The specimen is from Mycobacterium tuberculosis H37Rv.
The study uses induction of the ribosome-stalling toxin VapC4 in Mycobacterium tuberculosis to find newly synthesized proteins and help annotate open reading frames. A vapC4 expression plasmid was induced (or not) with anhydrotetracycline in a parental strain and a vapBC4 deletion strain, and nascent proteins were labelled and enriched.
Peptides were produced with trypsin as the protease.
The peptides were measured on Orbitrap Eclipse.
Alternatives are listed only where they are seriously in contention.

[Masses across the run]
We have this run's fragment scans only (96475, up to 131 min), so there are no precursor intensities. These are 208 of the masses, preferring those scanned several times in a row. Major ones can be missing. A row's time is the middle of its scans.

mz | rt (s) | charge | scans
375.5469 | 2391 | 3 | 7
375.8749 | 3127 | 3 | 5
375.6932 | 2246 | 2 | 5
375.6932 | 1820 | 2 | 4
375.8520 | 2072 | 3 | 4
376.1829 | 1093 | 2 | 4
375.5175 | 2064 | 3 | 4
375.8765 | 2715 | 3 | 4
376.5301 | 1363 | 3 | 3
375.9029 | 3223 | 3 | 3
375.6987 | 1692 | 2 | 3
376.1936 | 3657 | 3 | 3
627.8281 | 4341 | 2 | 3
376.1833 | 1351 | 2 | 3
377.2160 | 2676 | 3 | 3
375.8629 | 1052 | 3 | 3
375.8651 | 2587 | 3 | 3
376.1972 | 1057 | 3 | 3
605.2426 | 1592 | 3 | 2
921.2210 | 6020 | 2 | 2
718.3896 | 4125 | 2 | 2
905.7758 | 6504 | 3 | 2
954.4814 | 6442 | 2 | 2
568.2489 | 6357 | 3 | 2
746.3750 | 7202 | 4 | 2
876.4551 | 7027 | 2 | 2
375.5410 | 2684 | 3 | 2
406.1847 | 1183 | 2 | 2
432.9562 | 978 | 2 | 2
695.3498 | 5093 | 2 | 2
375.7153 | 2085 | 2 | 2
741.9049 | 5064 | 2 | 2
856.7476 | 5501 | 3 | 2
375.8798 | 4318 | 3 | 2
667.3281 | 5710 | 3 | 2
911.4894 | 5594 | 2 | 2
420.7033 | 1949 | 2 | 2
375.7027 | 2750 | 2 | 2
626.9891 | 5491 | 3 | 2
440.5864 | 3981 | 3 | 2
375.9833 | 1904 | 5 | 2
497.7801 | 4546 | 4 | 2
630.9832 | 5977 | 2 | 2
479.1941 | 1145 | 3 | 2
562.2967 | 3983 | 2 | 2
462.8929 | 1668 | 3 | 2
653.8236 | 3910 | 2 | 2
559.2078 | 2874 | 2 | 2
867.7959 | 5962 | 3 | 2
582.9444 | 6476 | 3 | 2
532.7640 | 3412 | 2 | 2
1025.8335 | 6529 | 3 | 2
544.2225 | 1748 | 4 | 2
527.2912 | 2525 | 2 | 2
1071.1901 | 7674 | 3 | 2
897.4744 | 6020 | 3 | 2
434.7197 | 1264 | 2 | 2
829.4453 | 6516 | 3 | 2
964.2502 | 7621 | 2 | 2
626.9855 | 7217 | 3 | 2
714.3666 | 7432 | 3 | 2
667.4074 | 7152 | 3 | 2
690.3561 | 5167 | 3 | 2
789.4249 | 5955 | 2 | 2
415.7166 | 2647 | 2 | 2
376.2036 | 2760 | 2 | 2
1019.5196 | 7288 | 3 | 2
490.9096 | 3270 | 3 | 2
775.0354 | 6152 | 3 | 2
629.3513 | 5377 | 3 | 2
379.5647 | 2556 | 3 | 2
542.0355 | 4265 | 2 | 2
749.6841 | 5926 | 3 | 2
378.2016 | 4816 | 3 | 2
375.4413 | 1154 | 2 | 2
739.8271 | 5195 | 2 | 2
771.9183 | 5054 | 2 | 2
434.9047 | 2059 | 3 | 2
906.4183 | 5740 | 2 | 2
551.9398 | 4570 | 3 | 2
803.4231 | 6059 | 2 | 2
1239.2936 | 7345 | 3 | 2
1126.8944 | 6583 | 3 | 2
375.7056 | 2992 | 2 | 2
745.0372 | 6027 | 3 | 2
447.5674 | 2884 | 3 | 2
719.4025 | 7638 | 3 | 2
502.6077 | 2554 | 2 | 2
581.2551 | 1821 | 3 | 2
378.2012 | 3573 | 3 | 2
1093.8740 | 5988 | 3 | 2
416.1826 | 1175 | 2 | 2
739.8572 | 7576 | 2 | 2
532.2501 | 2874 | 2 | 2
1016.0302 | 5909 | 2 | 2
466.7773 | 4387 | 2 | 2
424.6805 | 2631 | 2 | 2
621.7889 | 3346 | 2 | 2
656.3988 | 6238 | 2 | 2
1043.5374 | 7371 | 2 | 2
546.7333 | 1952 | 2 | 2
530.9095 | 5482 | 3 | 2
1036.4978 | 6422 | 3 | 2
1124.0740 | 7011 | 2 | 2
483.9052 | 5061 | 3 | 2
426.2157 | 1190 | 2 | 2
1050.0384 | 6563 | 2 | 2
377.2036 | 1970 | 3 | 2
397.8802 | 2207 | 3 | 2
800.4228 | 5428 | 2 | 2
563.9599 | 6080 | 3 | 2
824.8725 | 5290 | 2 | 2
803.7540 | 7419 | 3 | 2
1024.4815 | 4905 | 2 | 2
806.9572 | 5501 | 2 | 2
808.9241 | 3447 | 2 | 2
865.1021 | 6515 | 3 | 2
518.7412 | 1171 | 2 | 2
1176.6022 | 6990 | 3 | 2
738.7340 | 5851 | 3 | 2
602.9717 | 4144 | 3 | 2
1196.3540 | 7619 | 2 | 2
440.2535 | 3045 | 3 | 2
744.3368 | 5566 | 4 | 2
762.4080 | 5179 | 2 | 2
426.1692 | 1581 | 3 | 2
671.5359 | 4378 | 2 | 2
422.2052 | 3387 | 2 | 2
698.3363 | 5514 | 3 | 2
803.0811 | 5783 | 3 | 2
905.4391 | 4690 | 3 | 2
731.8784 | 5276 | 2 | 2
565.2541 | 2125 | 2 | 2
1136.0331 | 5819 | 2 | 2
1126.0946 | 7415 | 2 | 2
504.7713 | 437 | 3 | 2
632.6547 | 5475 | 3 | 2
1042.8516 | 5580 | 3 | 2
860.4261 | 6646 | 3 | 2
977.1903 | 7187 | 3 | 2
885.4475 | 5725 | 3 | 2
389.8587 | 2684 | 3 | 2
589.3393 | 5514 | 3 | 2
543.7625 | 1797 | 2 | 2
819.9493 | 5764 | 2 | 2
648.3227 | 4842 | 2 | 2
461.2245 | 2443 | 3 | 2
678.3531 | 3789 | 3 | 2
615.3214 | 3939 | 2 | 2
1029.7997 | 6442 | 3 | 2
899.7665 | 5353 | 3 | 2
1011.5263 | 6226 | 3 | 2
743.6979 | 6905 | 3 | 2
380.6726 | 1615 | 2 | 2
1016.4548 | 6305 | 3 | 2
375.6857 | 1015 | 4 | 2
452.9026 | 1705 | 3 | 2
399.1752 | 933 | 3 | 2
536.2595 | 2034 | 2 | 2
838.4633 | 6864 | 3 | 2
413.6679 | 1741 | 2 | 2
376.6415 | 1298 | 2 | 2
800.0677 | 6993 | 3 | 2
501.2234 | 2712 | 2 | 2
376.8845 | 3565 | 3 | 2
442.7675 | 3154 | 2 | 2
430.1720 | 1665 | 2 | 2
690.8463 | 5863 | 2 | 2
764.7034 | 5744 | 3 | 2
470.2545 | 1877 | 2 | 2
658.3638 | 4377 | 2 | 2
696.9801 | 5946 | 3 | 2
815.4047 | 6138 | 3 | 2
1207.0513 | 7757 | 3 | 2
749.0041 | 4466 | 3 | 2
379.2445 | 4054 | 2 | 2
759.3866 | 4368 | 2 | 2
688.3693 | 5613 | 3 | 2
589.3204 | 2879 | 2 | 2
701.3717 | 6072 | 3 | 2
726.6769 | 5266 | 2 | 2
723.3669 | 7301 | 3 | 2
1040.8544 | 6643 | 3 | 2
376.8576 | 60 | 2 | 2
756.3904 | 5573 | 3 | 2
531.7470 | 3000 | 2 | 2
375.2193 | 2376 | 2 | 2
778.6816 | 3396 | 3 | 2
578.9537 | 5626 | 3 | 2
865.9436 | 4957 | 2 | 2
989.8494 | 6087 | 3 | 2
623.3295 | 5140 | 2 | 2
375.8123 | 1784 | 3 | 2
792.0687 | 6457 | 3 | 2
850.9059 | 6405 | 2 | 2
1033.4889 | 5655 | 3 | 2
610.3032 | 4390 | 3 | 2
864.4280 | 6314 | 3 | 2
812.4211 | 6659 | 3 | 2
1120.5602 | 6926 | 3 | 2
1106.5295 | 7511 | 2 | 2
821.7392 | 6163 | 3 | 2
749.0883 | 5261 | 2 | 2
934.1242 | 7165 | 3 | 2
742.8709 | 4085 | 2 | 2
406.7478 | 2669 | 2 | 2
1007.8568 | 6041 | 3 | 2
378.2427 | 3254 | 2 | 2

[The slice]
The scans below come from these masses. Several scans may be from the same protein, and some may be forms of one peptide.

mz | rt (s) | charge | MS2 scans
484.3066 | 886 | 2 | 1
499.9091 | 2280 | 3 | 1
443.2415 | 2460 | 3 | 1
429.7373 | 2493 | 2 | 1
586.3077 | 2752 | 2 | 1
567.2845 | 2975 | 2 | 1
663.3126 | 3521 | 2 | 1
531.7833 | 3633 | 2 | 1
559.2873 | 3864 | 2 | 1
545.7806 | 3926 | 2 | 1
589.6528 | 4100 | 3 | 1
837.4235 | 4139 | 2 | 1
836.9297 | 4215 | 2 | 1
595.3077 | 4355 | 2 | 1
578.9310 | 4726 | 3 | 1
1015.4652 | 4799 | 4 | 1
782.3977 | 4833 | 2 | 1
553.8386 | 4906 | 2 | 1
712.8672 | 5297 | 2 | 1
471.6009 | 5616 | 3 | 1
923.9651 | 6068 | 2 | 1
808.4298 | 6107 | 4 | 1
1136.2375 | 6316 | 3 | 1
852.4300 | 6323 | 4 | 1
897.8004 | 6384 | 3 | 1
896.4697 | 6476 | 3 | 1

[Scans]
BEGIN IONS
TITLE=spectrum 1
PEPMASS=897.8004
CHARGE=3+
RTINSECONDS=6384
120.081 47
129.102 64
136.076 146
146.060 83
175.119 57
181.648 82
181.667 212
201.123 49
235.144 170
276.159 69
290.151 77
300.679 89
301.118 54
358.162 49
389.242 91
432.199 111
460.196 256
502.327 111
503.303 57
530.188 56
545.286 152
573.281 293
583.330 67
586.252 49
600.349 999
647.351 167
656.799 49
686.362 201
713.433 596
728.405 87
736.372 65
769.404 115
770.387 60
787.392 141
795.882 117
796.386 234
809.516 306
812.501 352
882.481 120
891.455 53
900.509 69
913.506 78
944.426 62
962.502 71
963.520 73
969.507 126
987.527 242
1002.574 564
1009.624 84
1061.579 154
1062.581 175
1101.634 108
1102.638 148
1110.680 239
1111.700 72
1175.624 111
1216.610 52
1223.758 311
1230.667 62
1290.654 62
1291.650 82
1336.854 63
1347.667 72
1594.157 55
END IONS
Fragment matches: {"120.081": "immonium F", "136.076": "immonium Y", "175.119": "y(1)", "235.144": "a(2)", "290.151": "internal VW(+3.99)", "300.679": "y(6)(2+)", "583.330": "y(6)-17", "600.349": "y(6)", "647.351": "b(5)", "713.433": "y(7)", "795.882": "b(14)(2+)", "812.501": "y(8)", "962.502": "b(8)", "1002.574": "y(9)", "1061.579": "b(9)", "1062.581": "b(9) M+1", "1101.634": "y(10)", "1102.638": "y(10) M+1", "1175.624": "b(10)", "1230.667": "y(11)", "1290.654": "b(11)", "1291.650": "b(11) M+1", "1347.667": "b(12)"}
Candidate: YVDLRPFAVNDGNEVW(+3.99)VLPGGLTR (prob. 90%)
From: Uncharacterized protein Rv2411c (Rv2411c, P9WLA9)

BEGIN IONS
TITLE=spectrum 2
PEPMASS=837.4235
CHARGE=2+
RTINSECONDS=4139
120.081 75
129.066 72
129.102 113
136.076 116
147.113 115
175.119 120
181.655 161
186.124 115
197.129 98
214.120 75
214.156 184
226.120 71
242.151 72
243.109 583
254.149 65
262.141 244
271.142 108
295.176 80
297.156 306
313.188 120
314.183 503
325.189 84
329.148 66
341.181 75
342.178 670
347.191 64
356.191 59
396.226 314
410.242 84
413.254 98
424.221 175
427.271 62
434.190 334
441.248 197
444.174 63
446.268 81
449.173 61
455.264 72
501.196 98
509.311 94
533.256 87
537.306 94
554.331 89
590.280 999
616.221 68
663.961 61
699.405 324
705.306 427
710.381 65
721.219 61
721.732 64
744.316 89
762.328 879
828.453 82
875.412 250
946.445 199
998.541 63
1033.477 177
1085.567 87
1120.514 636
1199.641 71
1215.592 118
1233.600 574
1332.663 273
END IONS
Fragment matches: {"129.066": "b(2)", "129.102": "y(1)-18", "147.113": "y(1)", "186.124": "internal NV-28", "214.120": "internal NV", "242.151": "internal AIG", "243.109": "b(3)", "262.141": "y(2)", "271.142": "internal GNV", "313.188": "internal NVV", "314.183": "a(4)", "329.148": "internal GN(+0.98)GV", "342.178": "b(4)", "413.254": "a(5)", "424.221": "b(5)-17", "434.190": "y(4)", "441.248": "b(5)", "533.256": "y(5)", "537.306": "b(6)-17", "554.331": "b(6)", "590.280": "y(6)", "705.306": "y(7)", "710.381": "b(8)-18", "744.316": "y(8)-18", "762.328": "y(8)", "875.412": "y(9)", "946.445": "y(10)", "1033.477": "y(11)", "1120.514": "y(12)", "1215.592": "y(13)-18", "1233.600": "y(13)", "1332.663": "y(14)"}
Candidate: AGNVVLSSAIGN(+0.98)GVGDDK (prob. 99%)
From: Uncharacterized protein Rv2411c (Rv2411c, P9WLA9)

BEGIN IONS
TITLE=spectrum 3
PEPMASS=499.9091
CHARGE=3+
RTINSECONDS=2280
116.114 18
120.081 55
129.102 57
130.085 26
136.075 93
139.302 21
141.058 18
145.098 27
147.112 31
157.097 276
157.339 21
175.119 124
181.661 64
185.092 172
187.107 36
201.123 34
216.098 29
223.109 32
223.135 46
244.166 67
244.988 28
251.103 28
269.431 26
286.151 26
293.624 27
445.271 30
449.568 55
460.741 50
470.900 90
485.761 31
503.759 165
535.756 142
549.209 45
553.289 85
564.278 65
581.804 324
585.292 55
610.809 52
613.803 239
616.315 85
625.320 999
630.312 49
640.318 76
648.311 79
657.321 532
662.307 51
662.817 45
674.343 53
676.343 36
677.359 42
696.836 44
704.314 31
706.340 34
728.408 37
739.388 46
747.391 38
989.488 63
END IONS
Fragment matches: {"136.075": "immonium Y", "157.097": "a(2)", "175.119": "y(1)", "185.092": "b(2)", "223.135": "y(3)(2+)", "445.271": "y(3)", "470.900": "y(12)(3+)", "503.759": "y(8)-64(2+)", "535.756": "y(8)(2+)", "553.289": "y(9)-64(2+)", "581.804": "y(10)-64(2+)", "585.292": "y(9)(2+)", "613.803": "y(10)(2+)", "625.320": "y(11)-64(2+)", "648.311": "y(11)-18(2+)", "657.321": "y(11)(2+)", "662.307": "b(12)(2+)", "696.836": "y(12)-18(2+)", "704.314": "y(5)-17"}
Candidate: SPSGVSYVM(+15.99)ENRR (prob. 99%)
From: Uncharacterized protein Rv2411c (Rv2411c, P9WLA9)

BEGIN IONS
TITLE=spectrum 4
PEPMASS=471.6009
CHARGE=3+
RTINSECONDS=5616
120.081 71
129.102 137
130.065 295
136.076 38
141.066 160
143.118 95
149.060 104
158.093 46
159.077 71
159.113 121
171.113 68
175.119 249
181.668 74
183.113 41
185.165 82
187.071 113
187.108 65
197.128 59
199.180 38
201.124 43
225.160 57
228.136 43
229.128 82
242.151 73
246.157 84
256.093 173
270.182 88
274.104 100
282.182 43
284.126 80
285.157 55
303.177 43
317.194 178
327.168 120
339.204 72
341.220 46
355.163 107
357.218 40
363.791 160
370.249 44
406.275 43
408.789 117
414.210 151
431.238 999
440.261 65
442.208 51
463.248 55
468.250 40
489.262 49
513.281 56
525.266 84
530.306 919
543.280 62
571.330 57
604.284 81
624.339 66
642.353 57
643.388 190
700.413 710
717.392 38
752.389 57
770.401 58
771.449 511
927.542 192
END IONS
Fragment matches: {"143.118": "internal LG-28", "158.093": "y(1)-17", "159.077": "a(2)", "159.113": "internal SV-28", "171.113": "internal LG", "175.119": "y(1)", "187.071": "b(2)", "187.108": "internal SV", "228.136": "internal GVA", "229.128": "y(2)-17", "242.151": "internal AGL", "246.157": "y(2)", "256.093": "b(3)-18", "270.182": "internal VLG", "274.104": "b(3)", "285.157": "internal VNA", "317.194": "y(3)", "341.220": "internal LGVA", "355.163": "b(4)-18", "414.210": "y(4)-17", "431.238": "y(4)", "468.250": "b(5)-18", "513.281": "y(5)-17", "525.266": "b(6)-18", "530.306": "y(5)", "543.280": "b(6)", "624.339": "b(7)-18", "642.353": "b(7)", "643.388": "y(6)", "700.413": "y(7)", "752.389": "b(9)-18", "770.401": "b(9)", "771.449": "y(8)", "927.542": "y(10)"}
Candidate: ADSVLGVAGLVNAAR (prob. 99%)
From: Uncharacterized protein Rv2411c (Rv2411c, P9WLA9)

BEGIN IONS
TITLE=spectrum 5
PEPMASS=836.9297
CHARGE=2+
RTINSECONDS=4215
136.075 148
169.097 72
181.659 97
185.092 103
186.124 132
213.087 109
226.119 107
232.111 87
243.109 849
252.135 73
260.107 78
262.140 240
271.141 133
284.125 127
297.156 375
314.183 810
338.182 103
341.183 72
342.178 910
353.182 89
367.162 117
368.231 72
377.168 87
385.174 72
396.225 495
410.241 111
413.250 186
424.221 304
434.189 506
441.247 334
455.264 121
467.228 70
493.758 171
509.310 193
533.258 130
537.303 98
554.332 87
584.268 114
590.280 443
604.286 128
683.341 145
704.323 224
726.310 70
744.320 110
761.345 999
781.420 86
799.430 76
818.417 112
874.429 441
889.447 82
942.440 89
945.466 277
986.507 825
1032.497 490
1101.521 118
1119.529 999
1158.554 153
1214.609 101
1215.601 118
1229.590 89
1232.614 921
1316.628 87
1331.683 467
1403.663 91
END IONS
Relative to scan 2, the neutral mass is about 0.99 Da lighter. Shared peaks include that scan's b(3), b(4), b(5), b(6), y(2), y(4), y(5) and y(6). Moved by the same mass: that scan's y(7) to 704.323, y(8) to 761.345, y(9) to 874.429, y(10) to 945.466, y(11) to 1032.497.
Fragment matches: {"243.109": "b(3)", "262.140": "y(2)", "271.141": "internal GNV", "314.183": "a(4)", "342.178": "b(4)", "377.168": "y(3)", "413.250": "a(5)", "424.221": "b(5)-17", "434.189": "y(4)", "441.247": "b(5)", "533.258": "y(5)", "537.303": "b(6)-17", "554.332": "b(6)", "590.280": "y(6)", "704.323": "y(7)", "744.320": "y(8)-17", "761.345": "y(8)", "781.420": "b(9)-18", "799.430": "b(9)", "874.429": "y(9)", "945.466": "y(10)", "1032.497": "y(11)", "1101.521": "y(12)-18", "1119.529": "y(12)", "1214.609": "y(13)-18", "1232.614": "y(13)", "1331.683": "y(14)"}
Candidate: AGNVVLSSAIGNGVGDDK (prob. 99%)
From: Uncharacterized protein Rv2411c (Rv2411c, P9WLA9)
Apparently also in the isolation window: DPATAQVC(+57.02)VYSSAGDPATLHEYR (3+), giving b(2) 213.087, b(3) 284.125, y(2) 338.182, b(4) 385.174, y(3) 467.228, b(6) 584.268, y(4) 604.286, b(7) 683.341, y(6) 818.417, b(9) 942.440, y(8) 986.507, y(10) 1158.554, y(11) 1229.590, y(12) 1316.628, y(13) 1403.663

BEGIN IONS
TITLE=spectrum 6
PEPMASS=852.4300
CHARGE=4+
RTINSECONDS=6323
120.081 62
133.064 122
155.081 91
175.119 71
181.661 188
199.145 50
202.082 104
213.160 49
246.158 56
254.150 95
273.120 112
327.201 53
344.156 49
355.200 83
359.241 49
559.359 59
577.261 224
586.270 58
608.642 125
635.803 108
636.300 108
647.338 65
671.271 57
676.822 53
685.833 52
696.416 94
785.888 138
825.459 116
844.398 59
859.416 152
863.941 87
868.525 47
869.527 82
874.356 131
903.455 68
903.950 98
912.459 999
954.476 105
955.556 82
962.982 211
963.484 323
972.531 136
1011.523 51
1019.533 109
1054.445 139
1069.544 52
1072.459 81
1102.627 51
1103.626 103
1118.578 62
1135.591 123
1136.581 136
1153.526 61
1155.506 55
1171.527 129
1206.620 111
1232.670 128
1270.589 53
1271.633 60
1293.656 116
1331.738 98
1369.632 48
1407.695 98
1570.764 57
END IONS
Fragment matches: {"120.081": "immonium F", "155.081": "internal PG", "175.119": "y(1)", "199.145": "internal VV", "202.082": "b(2)", "213.160": "internal VL", "246.158": "y(2)", "254.150": "internal PGV", "273.120": "b(3)", "344.156": "b(4)", "355.200": "internal TPGV", "359.241": "y(3)", "559.359": "y(5)", "608.642": "y(16)(3+)", "647.338": "y(11)(2+)", "671.271": "b(7)-17", "696.416": "y(6)", "785.888": "y(13)(2+)", "825.459": "y(7)", "863.941": "y(15)(2+)", "874.356": "b(9)", "903.455": "y(16)-18(2+)", "903.950": "y(16)-17(2+)", "912.459": "y(16)(2+)", "954.476": "y(17)-17(2+)", "962.982": "y(17)(2+)", "963.484": "y(17)(2+) M+1", "972.531": "y(8)", "1019.533": "y(18)(2+)", "1054.445": "b(11)-18", "1072.459": "b(11)", "1118.578": "y(20)(2+)", "1135.591": "y(9)", "1153.526": "b(12)-18", "1171.527": "b(12)", "1206.620": "y(10)", "1270.589": "b(13)", "1293.656": "y(11)", "1407.695": "y(12)", "1570.764": "y(13)"}
Candidate: NSAATNEADPTVVVLTPGVYNSAYFEHSLLAR (prob. 99%)
From: Uncharacterized protein Rv2411c (Rv2411c, P9WLA9)

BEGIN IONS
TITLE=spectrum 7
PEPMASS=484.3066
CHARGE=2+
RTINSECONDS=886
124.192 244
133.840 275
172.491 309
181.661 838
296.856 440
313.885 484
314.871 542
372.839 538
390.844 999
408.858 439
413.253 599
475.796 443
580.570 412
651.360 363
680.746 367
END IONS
Fragment matches: nothing assigned
Candidate: unidentified

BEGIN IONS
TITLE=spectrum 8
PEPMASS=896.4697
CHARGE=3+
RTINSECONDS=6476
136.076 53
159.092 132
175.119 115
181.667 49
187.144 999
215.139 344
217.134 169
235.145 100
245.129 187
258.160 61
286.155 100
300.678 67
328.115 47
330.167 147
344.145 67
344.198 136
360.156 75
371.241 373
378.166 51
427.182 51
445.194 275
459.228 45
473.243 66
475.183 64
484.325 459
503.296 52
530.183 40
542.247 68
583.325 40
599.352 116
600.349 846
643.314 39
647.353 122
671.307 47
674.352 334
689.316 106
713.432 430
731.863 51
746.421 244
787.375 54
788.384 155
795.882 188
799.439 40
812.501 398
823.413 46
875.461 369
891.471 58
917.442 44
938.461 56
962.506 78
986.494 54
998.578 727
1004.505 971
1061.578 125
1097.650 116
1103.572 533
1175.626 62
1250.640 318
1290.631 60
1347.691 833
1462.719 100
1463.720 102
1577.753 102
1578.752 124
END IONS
Against scan 1, the neutral mass is about 3.99 Da lighter. Shared peaks include that scan's b(9), b(10), b(14)(2+), y(1), y(6), y(6)(2+), y(7) and y(8). Shifted by that mass: that scan's y(9) to 998.578, y(10) to 1097.650.
Fragment matches: {"136.076": "immonium Y", "159.092": "immonium W", "175.119": "y(1)", "235.145": "a(2)", "245.129": "b(2)-18", "258.160": "y(2)-18", "286.155": "internal VW", "300.678": "y(6)(2+)", "360.156": "b(3)-18", "371.241": "y(3)-18", "378.166": "b(3)", "473.243": "b(4)-18", "503.296": "y(5)", "583.325": "y(6)-17", "600.349": "y(6)", "647.353": "b(5)", "713.432": "y(7)", "787.375": "b(14)-17(2+)", "795.882": "b(14)(2+)", "812.501": "y(8)", "891.471": "b(7)", "938.461": "b(16)(2+)", "962.506": "b(8)", "998.578": "y(9)", "1061.578": "b(9)", "1097.650": "y(10)", "1175.626": "b(10)"}
Candidate: YVDLRPFAVNDGNEVWVLPGGLTR (prob. 99%)
From: Uncharacterized protein Rv2411c (Rv2411c, P9WLA9)
Apparently also in the isolation window: TLDDPFVEEFDLPVR (2+), giving b(2) 215.139, b(3) 330.167, b(4) 445.194, y(4) 484.325, b(5) 542.247, y(5) 599.352, b(6) 689.316, y(6) 746.421, b(7) 788.384, y(7) 875.461, y(8) 1004.505, y(9) 1103.572, y(10) 1250.640, y(11) 1347.691, y(12) 1462.719, y(13) 1577.753

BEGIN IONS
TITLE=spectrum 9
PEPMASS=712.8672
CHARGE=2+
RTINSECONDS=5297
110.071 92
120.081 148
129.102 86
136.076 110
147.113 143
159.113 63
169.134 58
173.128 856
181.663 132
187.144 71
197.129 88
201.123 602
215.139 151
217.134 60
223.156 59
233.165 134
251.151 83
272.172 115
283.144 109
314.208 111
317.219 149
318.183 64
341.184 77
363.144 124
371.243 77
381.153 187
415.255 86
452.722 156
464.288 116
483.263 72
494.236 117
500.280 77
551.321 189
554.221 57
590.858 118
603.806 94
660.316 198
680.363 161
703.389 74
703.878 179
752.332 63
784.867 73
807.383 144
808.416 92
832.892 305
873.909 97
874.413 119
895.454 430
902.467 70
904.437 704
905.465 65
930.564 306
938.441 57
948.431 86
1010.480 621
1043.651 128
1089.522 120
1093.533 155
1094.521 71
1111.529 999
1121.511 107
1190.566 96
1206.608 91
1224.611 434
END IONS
Fragment matches: {"120.081": "immonium F", "129.102": "y(1)-18", "147.113": "y(1)", "173.128": "a(2)", "187.144": "internal LT-28", "197.129": "internal LT-18", "201.123": "b(2)", "215.139": "internal LT", "314.208": "b(3)", "317.219": "y(3)", "318.183": "internal FGL", "415.255": "b(4)", "464.288": "y(4)", "551.321": "y(5)", "603.806": "y(11)-18(2+)", "680.363": "y(6)", "808.416": "y(7)", "874.413": "b(8)", "895.454": "y(8)", "1010.480": "y(9)", "1111.529": "y(10)", "1206.608": "y(11)-18", "1224.611": "y(11)"}
Candidate: SLLTDSQESFGLK (prob. 99%)
From: Uncharacterized protein Rv2226 (Rv2226, P9WLH9) (or a close relative)
Apparently also in the isolation window: YFENPTPVTGQPFC(+57.02)EVPR (3+), giving y(2) 272.172, y(3) 371.243, y(4) 500.280, b(4) 554.221, y(5) 660.316, y(6) 807.383, y(7) 904.437, y(9) 1089.522, y(10) 1190.566

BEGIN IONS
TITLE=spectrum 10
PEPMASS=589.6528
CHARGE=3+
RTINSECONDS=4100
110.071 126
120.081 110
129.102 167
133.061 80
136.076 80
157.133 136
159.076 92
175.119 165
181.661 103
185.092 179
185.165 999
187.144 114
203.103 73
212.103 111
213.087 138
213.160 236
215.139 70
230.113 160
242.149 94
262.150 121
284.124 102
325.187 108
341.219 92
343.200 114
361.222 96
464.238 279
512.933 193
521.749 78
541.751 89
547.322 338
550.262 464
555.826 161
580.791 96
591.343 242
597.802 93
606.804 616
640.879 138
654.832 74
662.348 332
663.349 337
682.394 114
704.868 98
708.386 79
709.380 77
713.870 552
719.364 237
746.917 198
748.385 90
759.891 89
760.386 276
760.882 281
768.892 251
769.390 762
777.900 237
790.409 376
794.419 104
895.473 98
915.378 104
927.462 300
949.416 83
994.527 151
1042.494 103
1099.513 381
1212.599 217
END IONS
Fragment matches: {"110.071": "immonium H", "175.119": "y(1)", "185.165": "a(2)", "187.144": "internal TL-28", "212.103": "internal QT-18", "213.160": "b(2)", "215.139": "internal TL", "230.113": "internal QT", "242.149": "internal IQ", "262.150": "y(2)", "325.187": "internal IQT-18", "341.219": "b(3)", "343.200": "internal IQT", "361.222": "y(3)", "464.238": "y(8)(2+)", "521.749": "y(9)(2+)", "541.751": "y(10)-17(2+)", "547.322": "y(5)", "550.262": "y(10)(2+)", "597.802": "y(11)-18(2+)", "606.804": "y(11)(2+)", "654.832": "y(12)-17(2+)", "662.348": "y(6)", "663.349": "y(12)(2+)", "704.868": "y(13)-18(2+)", "713.870": "y(13)(2+)", "768.892": "y(14)-18(2+)", "769.390": "y(14)-17(2+)", "777.900": "y(14)(2+)", "790.409": "y(7)", "927.462": "y(8)", "1042.494": "y(9)", "1099.513": "y(10)", "1212.599": "y(11)"}
Candidate: VIQTLLGDHQDSVVSR (prob. 99%)
From: Uncharacterized protein Rv2226 (Rv2226, P9WLH9) (or a close relative)

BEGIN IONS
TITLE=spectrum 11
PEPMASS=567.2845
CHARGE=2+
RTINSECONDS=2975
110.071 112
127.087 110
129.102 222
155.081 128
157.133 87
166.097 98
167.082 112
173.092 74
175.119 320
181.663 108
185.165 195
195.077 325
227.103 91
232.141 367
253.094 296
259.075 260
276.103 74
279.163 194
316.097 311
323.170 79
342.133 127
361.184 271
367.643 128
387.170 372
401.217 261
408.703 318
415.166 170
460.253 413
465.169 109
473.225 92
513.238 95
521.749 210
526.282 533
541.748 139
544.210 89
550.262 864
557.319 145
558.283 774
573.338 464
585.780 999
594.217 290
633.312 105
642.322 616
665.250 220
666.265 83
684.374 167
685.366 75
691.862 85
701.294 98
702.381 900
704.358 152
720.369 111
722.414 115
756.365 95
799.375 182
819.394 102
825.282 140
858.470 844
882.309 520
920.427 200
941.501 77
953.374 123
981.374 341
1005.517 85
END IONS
Fragment matches: {"175.119": "y(1)", "232.141": "y(2)", "259.075": "b(2)-17", "276.103": "b(2)", "316.097": "b(3)-17", "361.184": "y(3)", "415.166": "b(4)-17", "460.253": "y(4)", "544.210": "b(5)-17", "558.283": "parent-18(2+)", "573.338": "y(5)", "684.374": "y(6)-18", "702.381": "y(6)", "756.365": "b(7)-17", "858.470": "y(8)", "1005.517": "y(9)"}
Candidate: QM(+15.99)GVELVEGR (prob. 99%)
From: Uncharacterized protein Rv2411c (Rv2411c, P9WLA9)
Apparently also in the isolation window: DHPDEAC(+57.02)GVLAGPEGSDRPER (4+), giving b(2) 253.094, y(3) 401.217, y(4) 557.319, b(5) 594.217, b(7) 825.282, b(8) 882.309, b(9) 981.374

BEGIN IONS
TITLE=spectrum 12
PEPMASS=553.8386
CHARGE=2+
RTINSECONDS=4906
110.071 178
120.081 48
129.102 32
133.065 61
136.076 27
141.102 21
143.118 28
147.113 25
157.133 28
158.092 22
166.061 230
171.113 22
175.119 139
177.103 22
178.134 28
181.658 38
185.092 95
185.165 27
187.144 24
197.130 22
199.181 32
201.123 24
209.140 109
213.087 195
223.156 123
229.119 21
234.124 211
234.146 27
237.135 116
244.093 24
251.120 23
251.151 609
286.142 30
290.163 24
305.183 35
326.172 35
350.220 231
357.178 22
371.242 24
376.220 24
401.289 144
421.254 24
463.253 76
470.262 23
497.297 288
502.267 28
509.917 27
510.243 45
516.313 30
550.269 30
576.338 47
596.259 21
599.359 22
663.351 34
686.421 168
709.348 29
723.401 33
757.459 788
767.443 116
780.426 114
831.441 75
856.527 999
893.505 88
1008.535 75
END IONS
Fragment matches: {"110.071": "immonium H", "143.118": "internal VA-28", "158.092": "y(1)-17", "171.113": "internal VA", "175.119": "y(1)", "201.123": "internal ID-28", "209.140": "internal HV-28", "223.156": "a(2)", "229.119": "internal ID", "237.135": "internal HV", "251.151": "b(2)", "286.142": "internal GID", "350.220": "b(3)", "357.178": "internal AGID", "401.289": "y(3)", "421.254": "b(4)", "497.297": "y(9)(2+)", "516.313": "y(4)", "686.421": "y(6)", "757.459": "y(7)", "856.527": "y(8)"}
Candidate: IHVAGIDLIR (prob. 99%)
From: Uncharacterized protein Rv2411c (Rv2411c, P9WLA9)

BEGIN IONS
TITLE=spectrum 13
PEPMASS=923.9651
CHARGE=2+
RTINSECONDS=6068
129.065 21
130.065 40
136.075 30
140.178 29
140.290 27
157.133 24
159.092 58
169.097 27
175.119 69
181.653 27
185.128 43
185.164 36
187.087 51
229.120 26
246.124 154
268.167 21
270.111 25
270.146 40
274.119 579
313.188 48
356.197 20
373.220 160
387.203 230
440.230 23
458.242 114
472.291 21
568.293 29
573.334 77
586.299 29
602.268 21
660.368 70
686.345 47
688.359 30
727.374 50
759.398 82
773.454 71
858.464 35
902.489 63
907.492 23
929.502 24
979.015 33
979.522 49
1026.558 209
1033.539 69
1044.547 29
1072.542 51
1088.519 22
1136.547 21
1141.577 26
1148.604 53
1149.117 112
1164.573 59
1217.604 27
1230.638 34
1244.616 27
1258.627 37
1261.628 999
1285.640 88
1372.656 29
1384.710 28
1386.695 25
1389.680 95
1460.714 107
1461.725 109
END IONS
Fragment matches: {"157.133": "internal IA-28", "159.092": "immonium W", "175.119": "y(1)", "185.128": "internal IA", "246.124": "a(2)", "274.119": "b(2)", "313.188": "internal IAQ", "356.197": "y(3)-17", "373.220": "y(3)", "387.203": "b(3)", "440.230": "b(4)-18", "458.242": "b(4)", "472.291": "y(4)", "568.293": "b(5)-18", "573.334": "y(5)", "586.299": "b(5)", "602.268": "internal PMMEL", "660.368": "y(6)", "686.345": "y(12)-18(2+)", "773.454": "y(7)", "902.489": "y(8)", "1033.539": "y(9)", "1164.573": "y(10)", "1244.616": "y(11)-17", "1261.628": "y(11)", "1372.656": "y(12)-17", "1389.680": "y(12)", "1460.714": "y(13)", "1461.725": "y(13) M+1"}
Candidate: SWIAQPMMELSTVPTR (prob. 99%)
From: Uncharacterized protein Rv2411c (Rv2411c, P9WLA9)

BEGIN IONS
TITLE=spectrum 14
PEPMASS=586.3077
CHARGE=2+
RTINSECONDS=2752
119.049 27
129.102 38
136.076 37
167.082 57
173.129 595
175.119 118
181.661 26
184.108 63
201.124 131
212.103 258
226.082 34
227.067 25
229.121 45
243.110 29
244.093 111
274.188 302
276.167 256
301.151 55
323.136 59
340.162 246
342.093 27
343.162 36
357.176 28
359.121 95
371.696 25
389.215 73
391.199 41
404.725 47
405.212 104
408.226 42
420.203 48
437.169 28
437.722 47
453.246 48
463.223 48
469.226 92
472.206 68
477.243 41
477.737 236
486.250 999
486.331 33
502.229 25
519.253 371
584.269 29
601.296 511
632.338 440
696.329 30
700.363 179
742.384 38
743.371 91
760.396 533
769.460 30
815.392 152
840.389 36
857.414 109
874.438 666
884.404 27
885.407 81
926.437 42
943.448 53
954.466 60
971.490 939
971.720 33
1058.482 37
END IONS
Fragment matches: {"173.129": "a(2)", "175.119": "y(1)", "184.108": "internal PN-28", "201.124": "b(2)", "212.103": "internal PN", "226.082": "internal NE-18", "243.110": "internal NQ", "244.093": "internal NE", "276.167": "y(2)", "340.162": "internal PNQ", "357.176": "internal LNE", "371.696": "y(6)-18(2+)", "405.212": "y(3)", "437.722": "y(7)(2+)", "453.246": "internal LPNQ", "477.243": "y(8)-18(2+)", "477.737": "y(8)-17(2+)", "486.250": "y(8)(2+)", "502.229": "y(4)-17", "519.253": "y(4)", "632.338": "y(5)", "696.329": "internal PNQLNE", "742.384": "y(6)-18", "743.371": "y(6)-17", "760.396": "y(6)", "857.414": "y(7)-17", "874.438": "y(7)", "954.466": "y(8)-17", "971.490": "y(8)"}
Candidate: SLPNQLNETR (prob. 99%)
From: Uncharacterized protein Rv2411c (Rv2411c, P9WLA9)

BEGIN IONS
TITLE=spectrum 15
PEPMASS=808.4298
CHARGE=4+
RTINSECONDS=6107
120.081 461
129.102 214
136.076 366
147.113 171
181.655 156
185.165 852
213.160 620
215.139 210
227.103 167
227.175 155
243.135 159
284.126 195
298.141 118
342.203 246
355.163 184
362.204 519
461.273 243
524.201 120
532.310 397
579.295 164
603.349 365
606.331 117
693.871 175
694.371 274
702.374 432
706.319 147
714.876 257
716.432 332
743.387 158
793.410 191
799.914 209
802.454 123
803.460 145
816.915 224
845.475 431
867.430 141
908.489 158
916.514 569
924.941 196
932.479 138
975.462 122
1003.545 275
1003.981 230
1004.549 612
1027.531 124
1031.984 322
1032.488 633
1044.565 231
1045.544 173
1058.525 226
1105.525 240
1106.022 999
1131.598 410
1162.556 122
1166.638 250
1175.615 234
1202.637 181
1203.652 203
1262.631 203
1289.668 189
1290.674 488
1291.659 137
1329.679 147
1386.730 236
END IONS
Fragment matches: {"120.081": "immonium F", "129.102": "y(1)-18", "136.076": "immonium Y", "147.113": "y(1)", "215.139": "a(2)", "243.135": "b(2)", "284.126": "internal GPE", "298.141": "internal PEA", "342.203": "b(3)", "355.163": "internal GPEA", "362.204": "y(3)", "461.273": "y(4)", "532.310": "y(5)", "603.349": "y(6)", "693.871": "b(14)(2+)", "694.371": "b(14)(2+) M+1", "714.876": "y(14)(2+)", "716.432": "y(7)", "743.387": "y(15)(2+)", "816.915": "y(16)(2+)", "845.475": "y(8)", "916.514": "y(9)", "1044.565": "y(10)", "1131.598": "y(11)", "1166.638": "b(12)", "1202.637": "y(12)", "1386.730": "b(14)"}
Candidate: ELVLKPVEGSGGYGIVFGPEASQAELAAVSQK (prob. 99%)
From: Uncharacterized protein Rv2411c (Rv2411c, P9WLA9)

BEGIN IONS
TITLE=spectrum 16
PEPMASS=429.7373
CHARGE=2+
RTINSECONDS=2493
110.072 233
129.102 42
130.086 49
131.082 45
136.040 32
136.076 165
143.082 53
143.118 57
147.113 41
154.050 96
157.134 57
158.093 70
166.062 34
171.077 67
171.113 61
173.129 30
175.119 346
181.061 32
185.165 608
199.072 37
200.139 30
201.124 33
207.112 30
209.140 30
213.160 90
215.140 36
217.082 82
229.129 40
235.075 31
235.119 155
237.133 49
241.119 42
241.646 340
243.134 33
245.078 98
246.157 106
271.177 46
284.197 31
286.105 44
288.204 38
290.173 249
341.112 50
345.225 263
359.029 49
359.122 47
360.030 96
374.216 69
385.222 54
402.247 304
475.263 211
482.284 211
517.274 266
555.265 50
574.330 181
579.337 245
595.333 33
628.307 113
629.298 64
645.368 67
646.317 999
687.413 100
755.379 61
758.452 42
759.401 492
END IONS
Fragment matches: {"158.093": "y(1)-17", "175.119": "y(1)", "185.165": "a(2)", "213.160": "b(2)", "215.140": "internal LE-28", "217.082": "internal ED-28", "243.134": "internal LE", "245.078": "internal ED", "271.177": "y(2)-17", "288.204": "y(2)", "341.112": "internal EDN-18", "359.122": "internal EDN", "385.222": "y(3)-17", "402.247": "y(3)", "517.274": "y(4)", "628.307": "y(5)-18", "646.317": "y(5)", "759.401": "y(6)"}
Candidate: VLEDNLR (prob. 99%)
From: Uncharacterized protein Rv2411c (Rv2411c, P9WLA9)
Apparently also in the isolation window: VAIVTGAAR (2+), giving b(2) 171.113, y(2) 246.157, b(3) 284.197, y(4) 374.216, y(5) 475.263, y(6) 574.330, y(7) 687.413, y(8) 758.452

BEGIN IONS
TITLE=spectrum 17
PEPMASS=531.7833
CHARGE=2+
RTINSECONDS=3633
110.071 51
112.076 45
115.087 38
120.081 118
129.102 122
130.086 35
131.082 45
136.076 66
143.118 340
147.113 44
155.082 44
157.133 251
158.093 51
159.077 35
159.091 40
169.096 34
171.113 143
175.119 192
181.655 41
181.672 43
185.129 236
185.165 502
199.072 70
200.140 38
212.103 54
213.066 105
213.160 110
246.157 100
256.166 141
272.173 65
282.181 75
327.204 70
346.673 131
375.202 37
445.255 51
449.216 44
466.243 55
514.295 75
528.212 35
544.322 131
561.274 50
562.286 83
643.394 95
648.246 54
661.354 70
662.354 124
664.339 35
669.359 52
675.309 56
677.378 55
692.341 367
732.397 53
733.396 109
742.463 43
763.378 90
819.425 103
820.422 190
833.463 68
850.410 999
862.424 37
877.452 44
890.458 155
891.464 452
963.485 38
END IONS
Fragment matches: {"158.093": "y(1)-17", "159.091": "immonium W", "175.119": "y(1)", "185.165": "a(2)", "213.160": "b(2)", "282.181": "b(3)-18", "346.673": "y(5)(2+)", "449.216": "y(3)-17", "466.243": "y(3)", "675.309": "y(5)-17", "692.341": "y(5)", "763.378": "y(6)", "850.410": "y(7)", "963.485": "y(8)"}
Candidate: VISAPEW(+3.99)TR (prob. 90%)
From: Uncharacterized protein Rv2411c (Rv2411c, P9WLA9)

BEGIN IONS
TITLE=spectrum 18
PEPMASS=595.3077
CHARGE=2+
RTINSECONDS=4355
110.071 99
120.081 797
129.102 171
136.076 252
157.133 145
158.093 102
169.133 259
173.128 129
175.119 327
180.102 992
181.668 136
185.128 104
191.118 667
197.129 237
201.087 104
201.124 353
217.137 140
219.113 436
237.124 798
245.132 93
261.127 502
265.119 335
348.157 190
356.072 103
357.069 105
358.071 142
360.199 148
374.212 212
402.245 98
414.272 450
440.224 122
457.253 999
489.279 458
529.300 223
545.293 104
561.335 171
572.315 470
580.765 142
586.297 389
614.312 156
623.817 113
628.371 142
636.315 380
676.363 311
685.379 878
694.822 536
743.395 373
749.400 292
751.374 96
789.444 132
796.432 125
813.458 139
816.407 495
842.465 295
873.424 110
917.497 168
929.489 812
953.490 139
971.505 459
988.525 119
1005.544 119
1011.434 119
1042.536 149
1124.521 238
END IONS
Fragment matches: {"120.081": "immonium F", "129.102": "y(1)-18", "191.118": "a(2)", "219.113": "b(2)", "348.157": "b(3)", "414.272": "y(4)", "529.300": "y(5)", "586.297": "parent-18(2+)", "628.371": "y(6)", "743.395": "y(7)", "842.465": "y(8)", "953.490": "y(9)-18", "971.505": "y(9)", "1042.536": "y(10)"}
Candidate: FAEVDVDGPLK (prob. 98%)
From: 4,5:9,10-diseco-3-hydroxy-5,9,17-trioxoandrosta-1(10),2-diene-4-oate hydrolase (hsaD, P9WNH5)
Apparently also in the isolation window: TYLKDHDTEGLDIQIM(+15.99)SQVR (4+), giving y(1) 175.119, b(2) 265.119, y(3) 402.245, y(4) 489.279, y(5) 636.315, y(6) 749.400

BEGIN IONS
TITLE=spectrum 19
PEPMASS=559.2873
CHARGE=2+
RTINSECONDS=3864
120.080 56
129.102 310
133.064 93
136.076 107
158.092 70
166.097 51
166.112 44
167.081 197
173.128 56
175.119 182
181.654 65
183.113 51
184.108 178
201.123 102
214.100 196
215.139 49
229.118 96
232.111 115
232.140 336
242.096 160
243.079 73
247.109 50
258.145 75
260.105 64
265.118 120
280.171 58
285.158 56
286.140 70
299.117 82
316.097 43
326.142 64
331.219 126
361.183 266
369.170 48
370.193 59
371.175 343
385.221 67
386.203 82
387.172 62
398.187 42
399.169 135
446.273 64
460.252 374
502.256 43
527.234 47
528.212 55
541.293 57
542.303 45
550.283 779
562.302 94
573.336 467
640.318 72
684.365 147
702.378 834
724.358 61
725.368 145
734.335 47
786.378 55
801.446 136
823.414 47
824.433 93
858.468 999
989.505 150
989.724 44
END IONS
Relative to scan 11, this peptide measures about 15.99 Da lighter. Recurring here: scan 11's y(1), y(2), y(3), y(4), y(5), y(6) and y(8). Shifted by that mass: that scan's b(2) to 260.105, y(9) to 989.505.
Fragment matches: {"158.092": "y(1)-17", "175.119": "y(1)", "201.123": "internal VE-28", "229.118": "internal VE", "232.111": "a(2)", "232.140": "y(2)", "242.096": "b(2)-18", "243.079": "b(2)-17", "260.105": "b(2)", "286.140": "internal GVE", "299.117": "b(3)-18", "361.183": "y(3)", "398.187": "b(4)-18", "399.169": "b(4)-17", "460.252": "y(4)", "528.212": "b(5)-17", "550.283": "parent-18(2+)", "573.336": "y(5)", "640.318": "b(6)-18", "684.365": "y(6)-18", "702.378": "y(6)", "801.446": "y(7)", "858.468": "y(8)", "989.505": "y(9)"}
Candidate: QMGVELVEGR (prob. 99%)
From: Uncharacterized protein Rv2411c (Rv2411c, P9WLA9)

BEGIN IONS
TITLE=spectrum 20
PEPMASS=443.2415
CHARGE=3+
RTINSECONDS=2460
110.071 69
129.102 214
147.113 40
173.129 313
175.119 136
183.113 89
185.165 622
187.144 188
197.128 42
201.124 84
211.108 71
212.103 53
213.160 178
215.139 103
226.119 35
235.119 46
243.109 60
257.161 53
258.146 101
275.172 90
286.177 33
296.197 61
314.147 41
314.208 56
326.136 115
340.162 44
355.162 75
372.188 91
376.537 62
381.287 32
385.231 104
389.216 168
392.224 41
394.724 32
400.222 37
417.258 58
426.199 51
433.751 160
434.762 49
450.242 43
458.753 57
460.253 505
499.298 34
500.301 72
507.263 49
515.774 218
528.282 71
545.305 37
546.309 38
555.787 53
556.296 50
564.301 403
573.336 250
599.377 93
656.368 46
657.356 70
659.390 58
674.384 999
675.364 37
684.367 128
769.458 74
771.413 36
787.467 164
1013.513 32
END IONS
Relative to scan 14, the neutral mass is about 156.10 Da heavier. The peaks in common include that scan's b(2) and y(1). Shifted by that mass, divided by the ion's charge: scan 14's y(7)(2+) to 515.774 (y(8)(2+) here), y(8)(2+) to 564.301 (y(9)(2+) here).
Fragment matches: {"173.129": "a(2)", "175.119": "y(1)", "183.113": "b(2)-18", "201.124": "b(2)", "340.162": "internal PNQ", "376.537": "y(9)(3+)", "394.724": "y(6)(2+)", "450.242": "y(7)-17(2+)", "458.753": "y(7)(2+)", "507.263": "y(8)-17(2+)", "515.774": "y(8)(2+)", "555.787": "y(9)-17(2+)", "564.301": "y(9)(2+)", "771.413": "y(6)-17", "1013.513": "y(8)-17"}
Candidate: SLPNQLNETRR (prob. 99%)
From: Uncharacterized protein Rv2411c (Rv2411c, P9WLA9)

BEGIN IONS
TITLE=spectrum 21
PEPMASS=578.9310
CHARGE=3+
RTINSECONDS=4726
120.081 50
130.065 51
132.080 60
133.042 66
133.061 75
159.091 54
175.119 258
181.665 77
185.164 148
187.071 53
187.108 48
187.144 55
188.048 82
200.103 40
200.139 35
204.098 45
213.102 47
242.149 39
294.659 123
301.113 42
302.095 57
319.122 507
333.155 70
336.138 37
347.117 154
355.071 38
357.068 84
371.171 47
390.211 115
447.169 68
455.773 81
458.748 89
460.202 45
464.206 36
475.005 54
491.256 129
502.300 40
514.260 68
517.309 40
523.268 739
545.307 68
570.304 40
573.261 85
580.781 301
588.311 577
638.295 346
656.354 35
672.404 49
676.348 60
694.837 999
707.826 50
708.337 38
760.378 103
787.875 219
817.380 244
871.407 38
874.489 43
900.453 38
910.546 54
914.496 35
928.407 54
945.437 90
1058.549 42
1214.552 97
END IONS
Fragment matches: {"133.042": "a(1)", "159.091": "immonium W", "175.119": "y(1)", "319.122": "a(2)", "347.117": "b(2)", "458.748": "y(7)(2+)", "460.202": "b(3)", "502.300": "y(4)", "514.260": "y(8)-18(2+)", "523.268": "y(8)(2+)", "580.781": "y(9)(2+)", "638.295": "y(10)(2+)", "694.837": "y(11)(2+)", "760.378": "y(6)", "787.875": "y(12)(2+)"}
Candidate: C(+57.02)WLDDEREEVLDR (prob. 99%)
From: Uncharacterized protein Rv2411c (Rv2411c, P9WLA9)
Apparently also in the isolation window: VIQGFMIQGGDPTGTGR (3+), giving y(4) 390.211, y(5) 491.256, b(5) 545.307, y(6) 588.311, b(6) 676.348, y(9) 817.380, y(10) 945.437

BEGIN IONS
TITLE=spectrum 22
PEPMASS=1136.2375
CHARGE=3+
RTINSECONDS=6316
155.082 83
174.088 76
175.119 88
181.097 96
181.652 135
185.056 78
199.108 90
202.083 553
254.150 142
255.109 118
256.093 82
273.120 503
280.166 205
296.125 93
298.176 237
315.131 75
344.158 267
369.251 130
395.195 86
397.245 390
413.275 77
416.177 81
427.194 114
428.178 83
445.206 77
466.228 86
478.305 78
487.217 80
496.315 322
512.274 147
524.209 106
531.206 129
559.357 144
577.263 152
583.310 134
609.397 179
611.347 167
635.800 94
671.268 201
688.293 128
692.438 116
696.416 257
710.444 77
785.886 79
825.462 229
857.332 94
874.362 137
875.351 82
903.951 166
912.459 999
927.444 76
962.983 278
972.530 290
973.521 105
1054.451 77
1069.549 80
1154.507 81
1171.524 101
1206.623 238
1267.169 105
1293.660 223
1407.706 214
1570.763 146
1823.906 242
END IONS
The same neutral mass as scan 6, in a different charge state and at about the same time. Recurring here: that scan's y(8), y(10), y(11), y(12), y(13), y(13)(2+), y(16)(2+) and y(17)(2+).
Fragment matches: {"155.082": "internal PG", "174.088": "a(2)", "175.119": "y(1)", "181.097": "internal PT-18", "185.056": "b(2)-17", "199.108": "internal PT", "202.083": "b(2)", "254.150": "internal PGV", "255.109": "b(3)-18", "256.093": "b(3)-17", "273.120": "b(3)", "280.166": "internal PTV-18", "298.176": "internal PTV", "315.131": "internal NEA", "344.158": "b(4)", "397.245": "internal PTVV", "413.275": "internal VVLT", "416.177": "internal ATNE", "427.194": "b(5)-18", "428.178": "b(5)-17", "445.206": "b(5)", "496.315": "internal PTVVV", "559.357": "y(5)", "609.397": "internal PTVVVL", "671.268": "b(7)-17", "688.293": "b(7)", "696.416": "y(6)", "785.886": "y(13)(2+)", "825.462": "y(7)", "857.332": "b(9)-17", "874.362": "b(9)", "903.951": "y(16)-17(2+)", "912.459": "y(16)(2+)", "962.983": "y(17)(2+)", "972.530": "y(8)", "1054.451": "b(11)-18", "1154.507": "b(12)-17", "1171.524": "b(12)", "1206.623": "y(10)", "1267.169": "y(23)(2+)", "1293.660": "y(11)", "1407.706": "y(12)", "1570.763": "y(13)", "1823.906": "y(16)"}
Candidate: NSAATNEADPTVVVLTPGVYNSAYFEHSLLAR (prob. 99%)
From: Uncharacterized protein Rv2411c (Rv2411c, P9WLA9)

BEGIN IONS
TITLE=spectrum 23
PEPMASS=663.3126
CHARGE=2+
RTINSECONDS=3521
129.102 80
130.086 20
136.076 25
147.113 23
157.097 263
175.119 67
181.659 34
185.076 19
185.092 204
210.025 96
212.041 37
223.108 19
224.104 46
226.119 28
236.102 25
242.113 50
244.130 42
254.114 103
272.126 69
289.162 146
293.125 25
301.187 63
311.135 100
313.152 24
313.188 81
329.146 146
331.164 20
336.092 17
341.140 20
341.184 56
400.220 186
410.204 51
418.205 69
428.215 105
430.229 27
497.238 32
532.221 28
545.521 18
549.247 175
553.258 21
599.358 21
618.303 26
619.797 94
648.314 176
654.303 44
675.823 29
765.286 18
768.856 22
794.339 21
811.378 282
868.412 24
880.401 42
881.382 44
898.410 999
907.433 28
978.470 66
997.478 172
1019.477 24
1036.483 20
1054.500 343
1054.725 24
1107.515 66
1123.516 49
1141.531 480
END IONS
Fragment matches: {"136.076": "immonium Y", "157.097": "a(2)", "175.119": "y(1)", "185.092": "b(2)", "224.104": "internal PSG-18", "242.113": "internal PSG", "244.130": "a(3)", "254.114": "b(3)-18", "272.126": "b(3)", "289.162": "y(2)", "311.135": "b(4)-18", "329.146": "b(4)", "331.164": "internal SGVS", "341.184": "internal PSGV", "400.220": "a(5)", "410.204": "b(5)-18", "418.205": "y(3)", "428.215": "b(5)", "497.238": "b(6)-18", "532.221": "y(4)-17", "549.247": "y(4)", "619.797": "y(11)(2+)", "648.314": "y(5)", "654.303": "parent-18(2+)", "811.378": "y(6)", "880.401": "y(7)-18", "881.382": "y(7)-17", "898.410": "y(7)", "997.478": "y(8)", "1036.483": "y(9)-18", "1054.500": "y(9)", "1123.516": "y(10)-18", "1141.531": "y(10)"}
Candidate: SPSGVSYVMENR (prob. 99%)
From: Uncharacterized protein Rv2411c (Rv2411c, P9WLA9)

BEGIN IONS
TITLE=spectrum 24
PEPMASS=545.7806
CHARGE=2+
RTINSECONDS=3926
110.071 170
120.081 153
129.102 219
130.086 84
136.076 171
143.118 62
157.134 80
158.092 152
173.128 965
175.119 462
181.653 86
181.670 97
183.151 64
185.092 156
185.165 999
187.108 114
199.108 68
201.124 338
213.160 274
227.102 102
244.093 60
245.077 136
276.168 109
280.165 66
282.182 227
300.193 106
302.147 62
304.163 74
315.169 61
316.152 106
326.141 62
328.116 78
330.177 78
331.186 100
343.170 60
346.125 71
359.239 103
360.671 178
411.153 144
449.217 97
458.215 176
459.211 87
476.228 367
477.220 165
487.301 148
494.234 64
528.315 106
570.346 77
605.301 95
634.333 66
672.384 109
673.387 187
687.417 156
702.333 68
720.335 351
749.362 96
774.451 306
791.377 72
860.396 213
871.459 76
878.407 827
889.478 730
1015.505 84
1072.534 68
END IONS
Against scan 17, the neutral mass is about 27.99 Da heavier. The peaks in common include that scan's b(2) and y(1). Shifted by that mass, divided by the ion's charge: scan 17's y(3) to 494.234, y(5) to 720.335, y(5)(2+) to 360.671, y(6) to 791.377, y(7) to 878.407.
Fragment matches: {"158.092": "y(1)-17", "175.119": "y(1)", "185.165": "a(2)", "213.160": "b(2)", "276.168": "y(2)", "282.182": "b(3)-18", "300.193": "b(3)", "360.671": "y(5)(2+)", "476.228": "y(3)-18", "494.234": "y(3)", "702.333": "y(5)-18", "720.335": "y(5)", "791.377": "y(6)", "860.396": "y(7)-18", "878.407": "y(7)"}
Candidate: VISAPEW(+31.99)TR (prob. 90%)
From: Uncharacterized protein Rv2411c (Rv2411c, P9WLA9)

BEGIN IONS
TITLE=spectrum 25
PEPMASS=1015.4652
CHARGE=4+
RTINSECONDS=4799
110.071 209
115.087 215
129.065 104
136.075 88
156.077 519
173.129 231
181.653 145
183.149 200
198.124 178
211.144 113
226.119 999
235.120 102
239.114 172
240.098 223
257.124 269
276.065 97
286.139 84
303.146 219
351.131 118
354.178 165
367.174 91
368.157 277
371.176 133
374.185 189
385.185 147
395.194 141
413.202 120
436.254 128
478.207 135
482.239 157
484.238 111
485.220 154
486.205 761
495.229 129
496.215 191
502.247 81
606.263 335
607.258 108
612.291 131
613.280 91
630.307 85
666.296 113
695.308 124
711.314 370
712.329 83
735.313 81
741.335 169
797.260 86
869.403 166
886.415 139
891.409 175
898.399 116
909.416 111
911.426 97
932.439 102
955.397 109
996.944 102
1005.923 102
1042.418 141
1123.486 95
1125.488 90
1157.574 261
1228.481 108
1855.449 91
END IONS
Fragment matches: {"110.071": "immonium H", "136.075": "immonium Y", "156.077": "y(1)", "173.129": "a(2)", "286.139": "internal VDA", "303.146": "y(2)", "354.178": "internal QQP", "371.176": "y(6)-17(2+)", "374.185": "y(3)", "385.185": "internal QQQ", "413.202": "internal DPTV", "436.254": "internal LPQP", "478.207": "internal PHDQ", "482.239": "internal QQPQ", "484.238": "internal PTVDA", "485.220": "y(4)-17", "486.205": "internal PLC(+57.02)D", "502.247": "y(4)", "606.263": "internal PHDQQ", "613.280": "y(5)-17", "630.307": "y(5)", "711.314": "y(17)(3+)", "741.335": "y(6)-17", "869.403": "y(7)-17", "886.415": "y(7)", "911.426": "b(8)", "1125.488": "y(9)-17"}
Candidate: SLPQPLC(+57.02)DPTVDASGYEPHDQQPQQQQQQQQQAFH (prob. 60%); alternatively none of these (prob. 40%)
From: Uncharacterized protein Rv2411c (Rv2411c, P9WLA9), if the peptide is right

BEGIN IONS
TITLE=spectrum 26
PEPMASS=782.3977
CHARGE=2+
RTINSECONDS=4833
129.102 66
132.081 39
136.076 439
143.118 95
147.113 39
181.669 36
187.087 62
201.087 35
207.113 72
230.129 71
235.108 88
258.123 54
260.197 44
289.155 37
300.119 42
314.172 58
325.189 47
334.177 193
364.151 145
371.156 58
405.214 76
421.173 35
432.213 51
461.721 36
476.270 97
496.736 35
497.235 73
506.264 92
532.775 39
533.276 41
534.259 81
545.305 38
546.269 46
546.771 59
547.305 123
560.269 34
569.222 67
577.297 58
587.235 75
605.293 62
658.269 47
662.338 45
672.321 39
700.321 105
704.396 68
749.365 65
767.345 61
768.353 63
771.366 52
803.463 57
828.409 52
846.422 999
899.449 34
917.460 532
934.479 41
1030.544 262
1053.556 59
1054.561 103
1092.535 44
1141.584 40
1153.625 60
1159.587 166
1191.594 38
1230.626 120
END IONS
Fragment matches: {"129.102": "y(1)-18", "136.076": "immonium Y", "143.118": "a(2)", "147.113": "y(1)", "201.087": "internal AE", "207.113": "internal YA-28", "235.108": "internal YA", "260.197": "y(2)", "300.119": "internal PSD", "314.172": "internal AEL", "334.177": "b(3)", "364.151": "internal YAE", "371.156": "internal APSD", "405.214": "b(4)", "476.270": "y(4)", "506.264": "a(5)", "534.259": "b(5)", "547.305": "y(5)", "587.235": "internal PSDASE", "662.338": "y(6)", "749.365": "y(7)", "828.409": "y(8)-18", "846.422": "y(8)", "899.449": "y(9)-18", "917.460": "y(9)", "1030.544": "y(10)", "1141.584": "y(11)-18", "1159.587": "y(11)", "1230.626": "y(12)"}
Candidate: GIYAELAPSDASELK (prob. 99%)
From: Uncharacterized protein Rv2411c (Rv2411c, P9WLA9)
Apparently also in the isolation window: AWKDEHPGAVVVSYVNTTAAVK (3+), giving b(2) 258.123, y(7) 704.396, b(6) 767.345, y(8) 803.463, y(10) 1053.556

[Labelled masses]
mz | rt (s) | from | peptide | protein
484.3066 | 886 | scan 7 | unlabelled | -
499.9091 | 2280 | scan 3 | SPSGVSYVM(+15.99)ENRR | Rv2411c
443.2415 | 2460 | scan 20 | SLPNQLNETRR | Rv2411c
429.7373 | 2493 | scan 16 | VLEDNLR | Rv2411c
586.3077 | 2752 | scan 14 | SLPNQLNETR | Rv2411c
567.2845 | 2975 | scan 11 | QM(+15.99)GVELVEGR | Rv2411c
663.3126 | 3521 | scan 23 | SPSGVSYVMENR | Rv2411c
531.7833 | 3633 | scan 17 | VISAPEW(+3.99)TR | Rv2411c
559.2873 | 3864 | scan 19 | QMGVELVEGR | Rv2411c
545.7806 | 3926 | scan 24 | VISAPEW(+31.99)TR | Rv2411c
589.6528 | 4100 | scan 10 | VIQTLLGDHQDSVVSR | Rv2226 (or a close relative)
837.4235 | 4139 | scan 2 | AGNVVLSSAIGN(+0.98)GVGDDK | Rv2411c
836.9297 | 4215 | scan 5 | AGNVVLSSAIGNGVGDDK | Rv2411c
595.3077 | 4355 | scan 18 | FAEVDVDGPLK | hsaD
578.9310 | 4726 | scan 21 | C(+57.02)WLDDEREEVLDR | Rv2411c
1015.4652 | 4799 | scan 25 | SLPQPLC(+57.02)DPTVDASGYEPHDQQPQQQQQQQQQAFH (uncertain) | Rv2411c, if the peptide is right
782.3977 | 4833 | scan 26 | GIYAELAPSDASELK | Rv2411c
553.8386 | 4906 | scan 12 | IHVAGIDLIR | Rv2411c
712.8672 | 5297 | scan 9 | SLLTDSQESFGLK | Rv2226 (or a close relative)
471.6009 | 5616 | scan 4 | ADSVLGVAGLVNAAR | Rv2411c
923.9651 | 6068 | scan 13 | SWIAQPMMELSTVPTR | Rv2411c
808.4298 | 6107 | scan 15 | ELVLKPVEGSGGYGIVFGPEASQAELAAVSQK | Rv2411c
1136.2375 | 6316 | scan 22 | NSAATNEADPTVVVLTPGVYNSAYFEHSLLAR | Rv2411c
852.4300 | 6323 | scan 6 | NSAATNEADPTVVVLTPGVYNSAYFEHSLLAR | Rv2411c
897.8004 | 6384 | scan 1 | YVDLRPFAVNDGNEVW(+3.99)VLPGGLTR | Rv2411c
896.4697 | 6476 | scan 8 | YVDLRPFAVNDGNEVWVLPGGLTR | Rv2411c

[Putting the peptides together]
- Scans 1, 2, 3, 4, 5, 6, 8, 11, 12, 13, 14, 15, 16, 17, 19, 20, 21, 22, 23, 24 and 26: 16 peptides of Uncharacterized protein Rv2411c (Rv2411c, P9WLA9). These scans cover residues 5-15, 54-68, 102-110, 167-176, 184-203, 234-275, 314-346, 374-386, 389-420, 427-442 and 451-474 of its 551 residues. Scan 25 may belong here too.
- Scans 9 and 10: 2 peptides of Uncharacterized protein Rv2226 (Rv2226, P9WLH9). These scans cover residues 273-285 and 444-459 of its 513 residues. Each could also come from a close relative.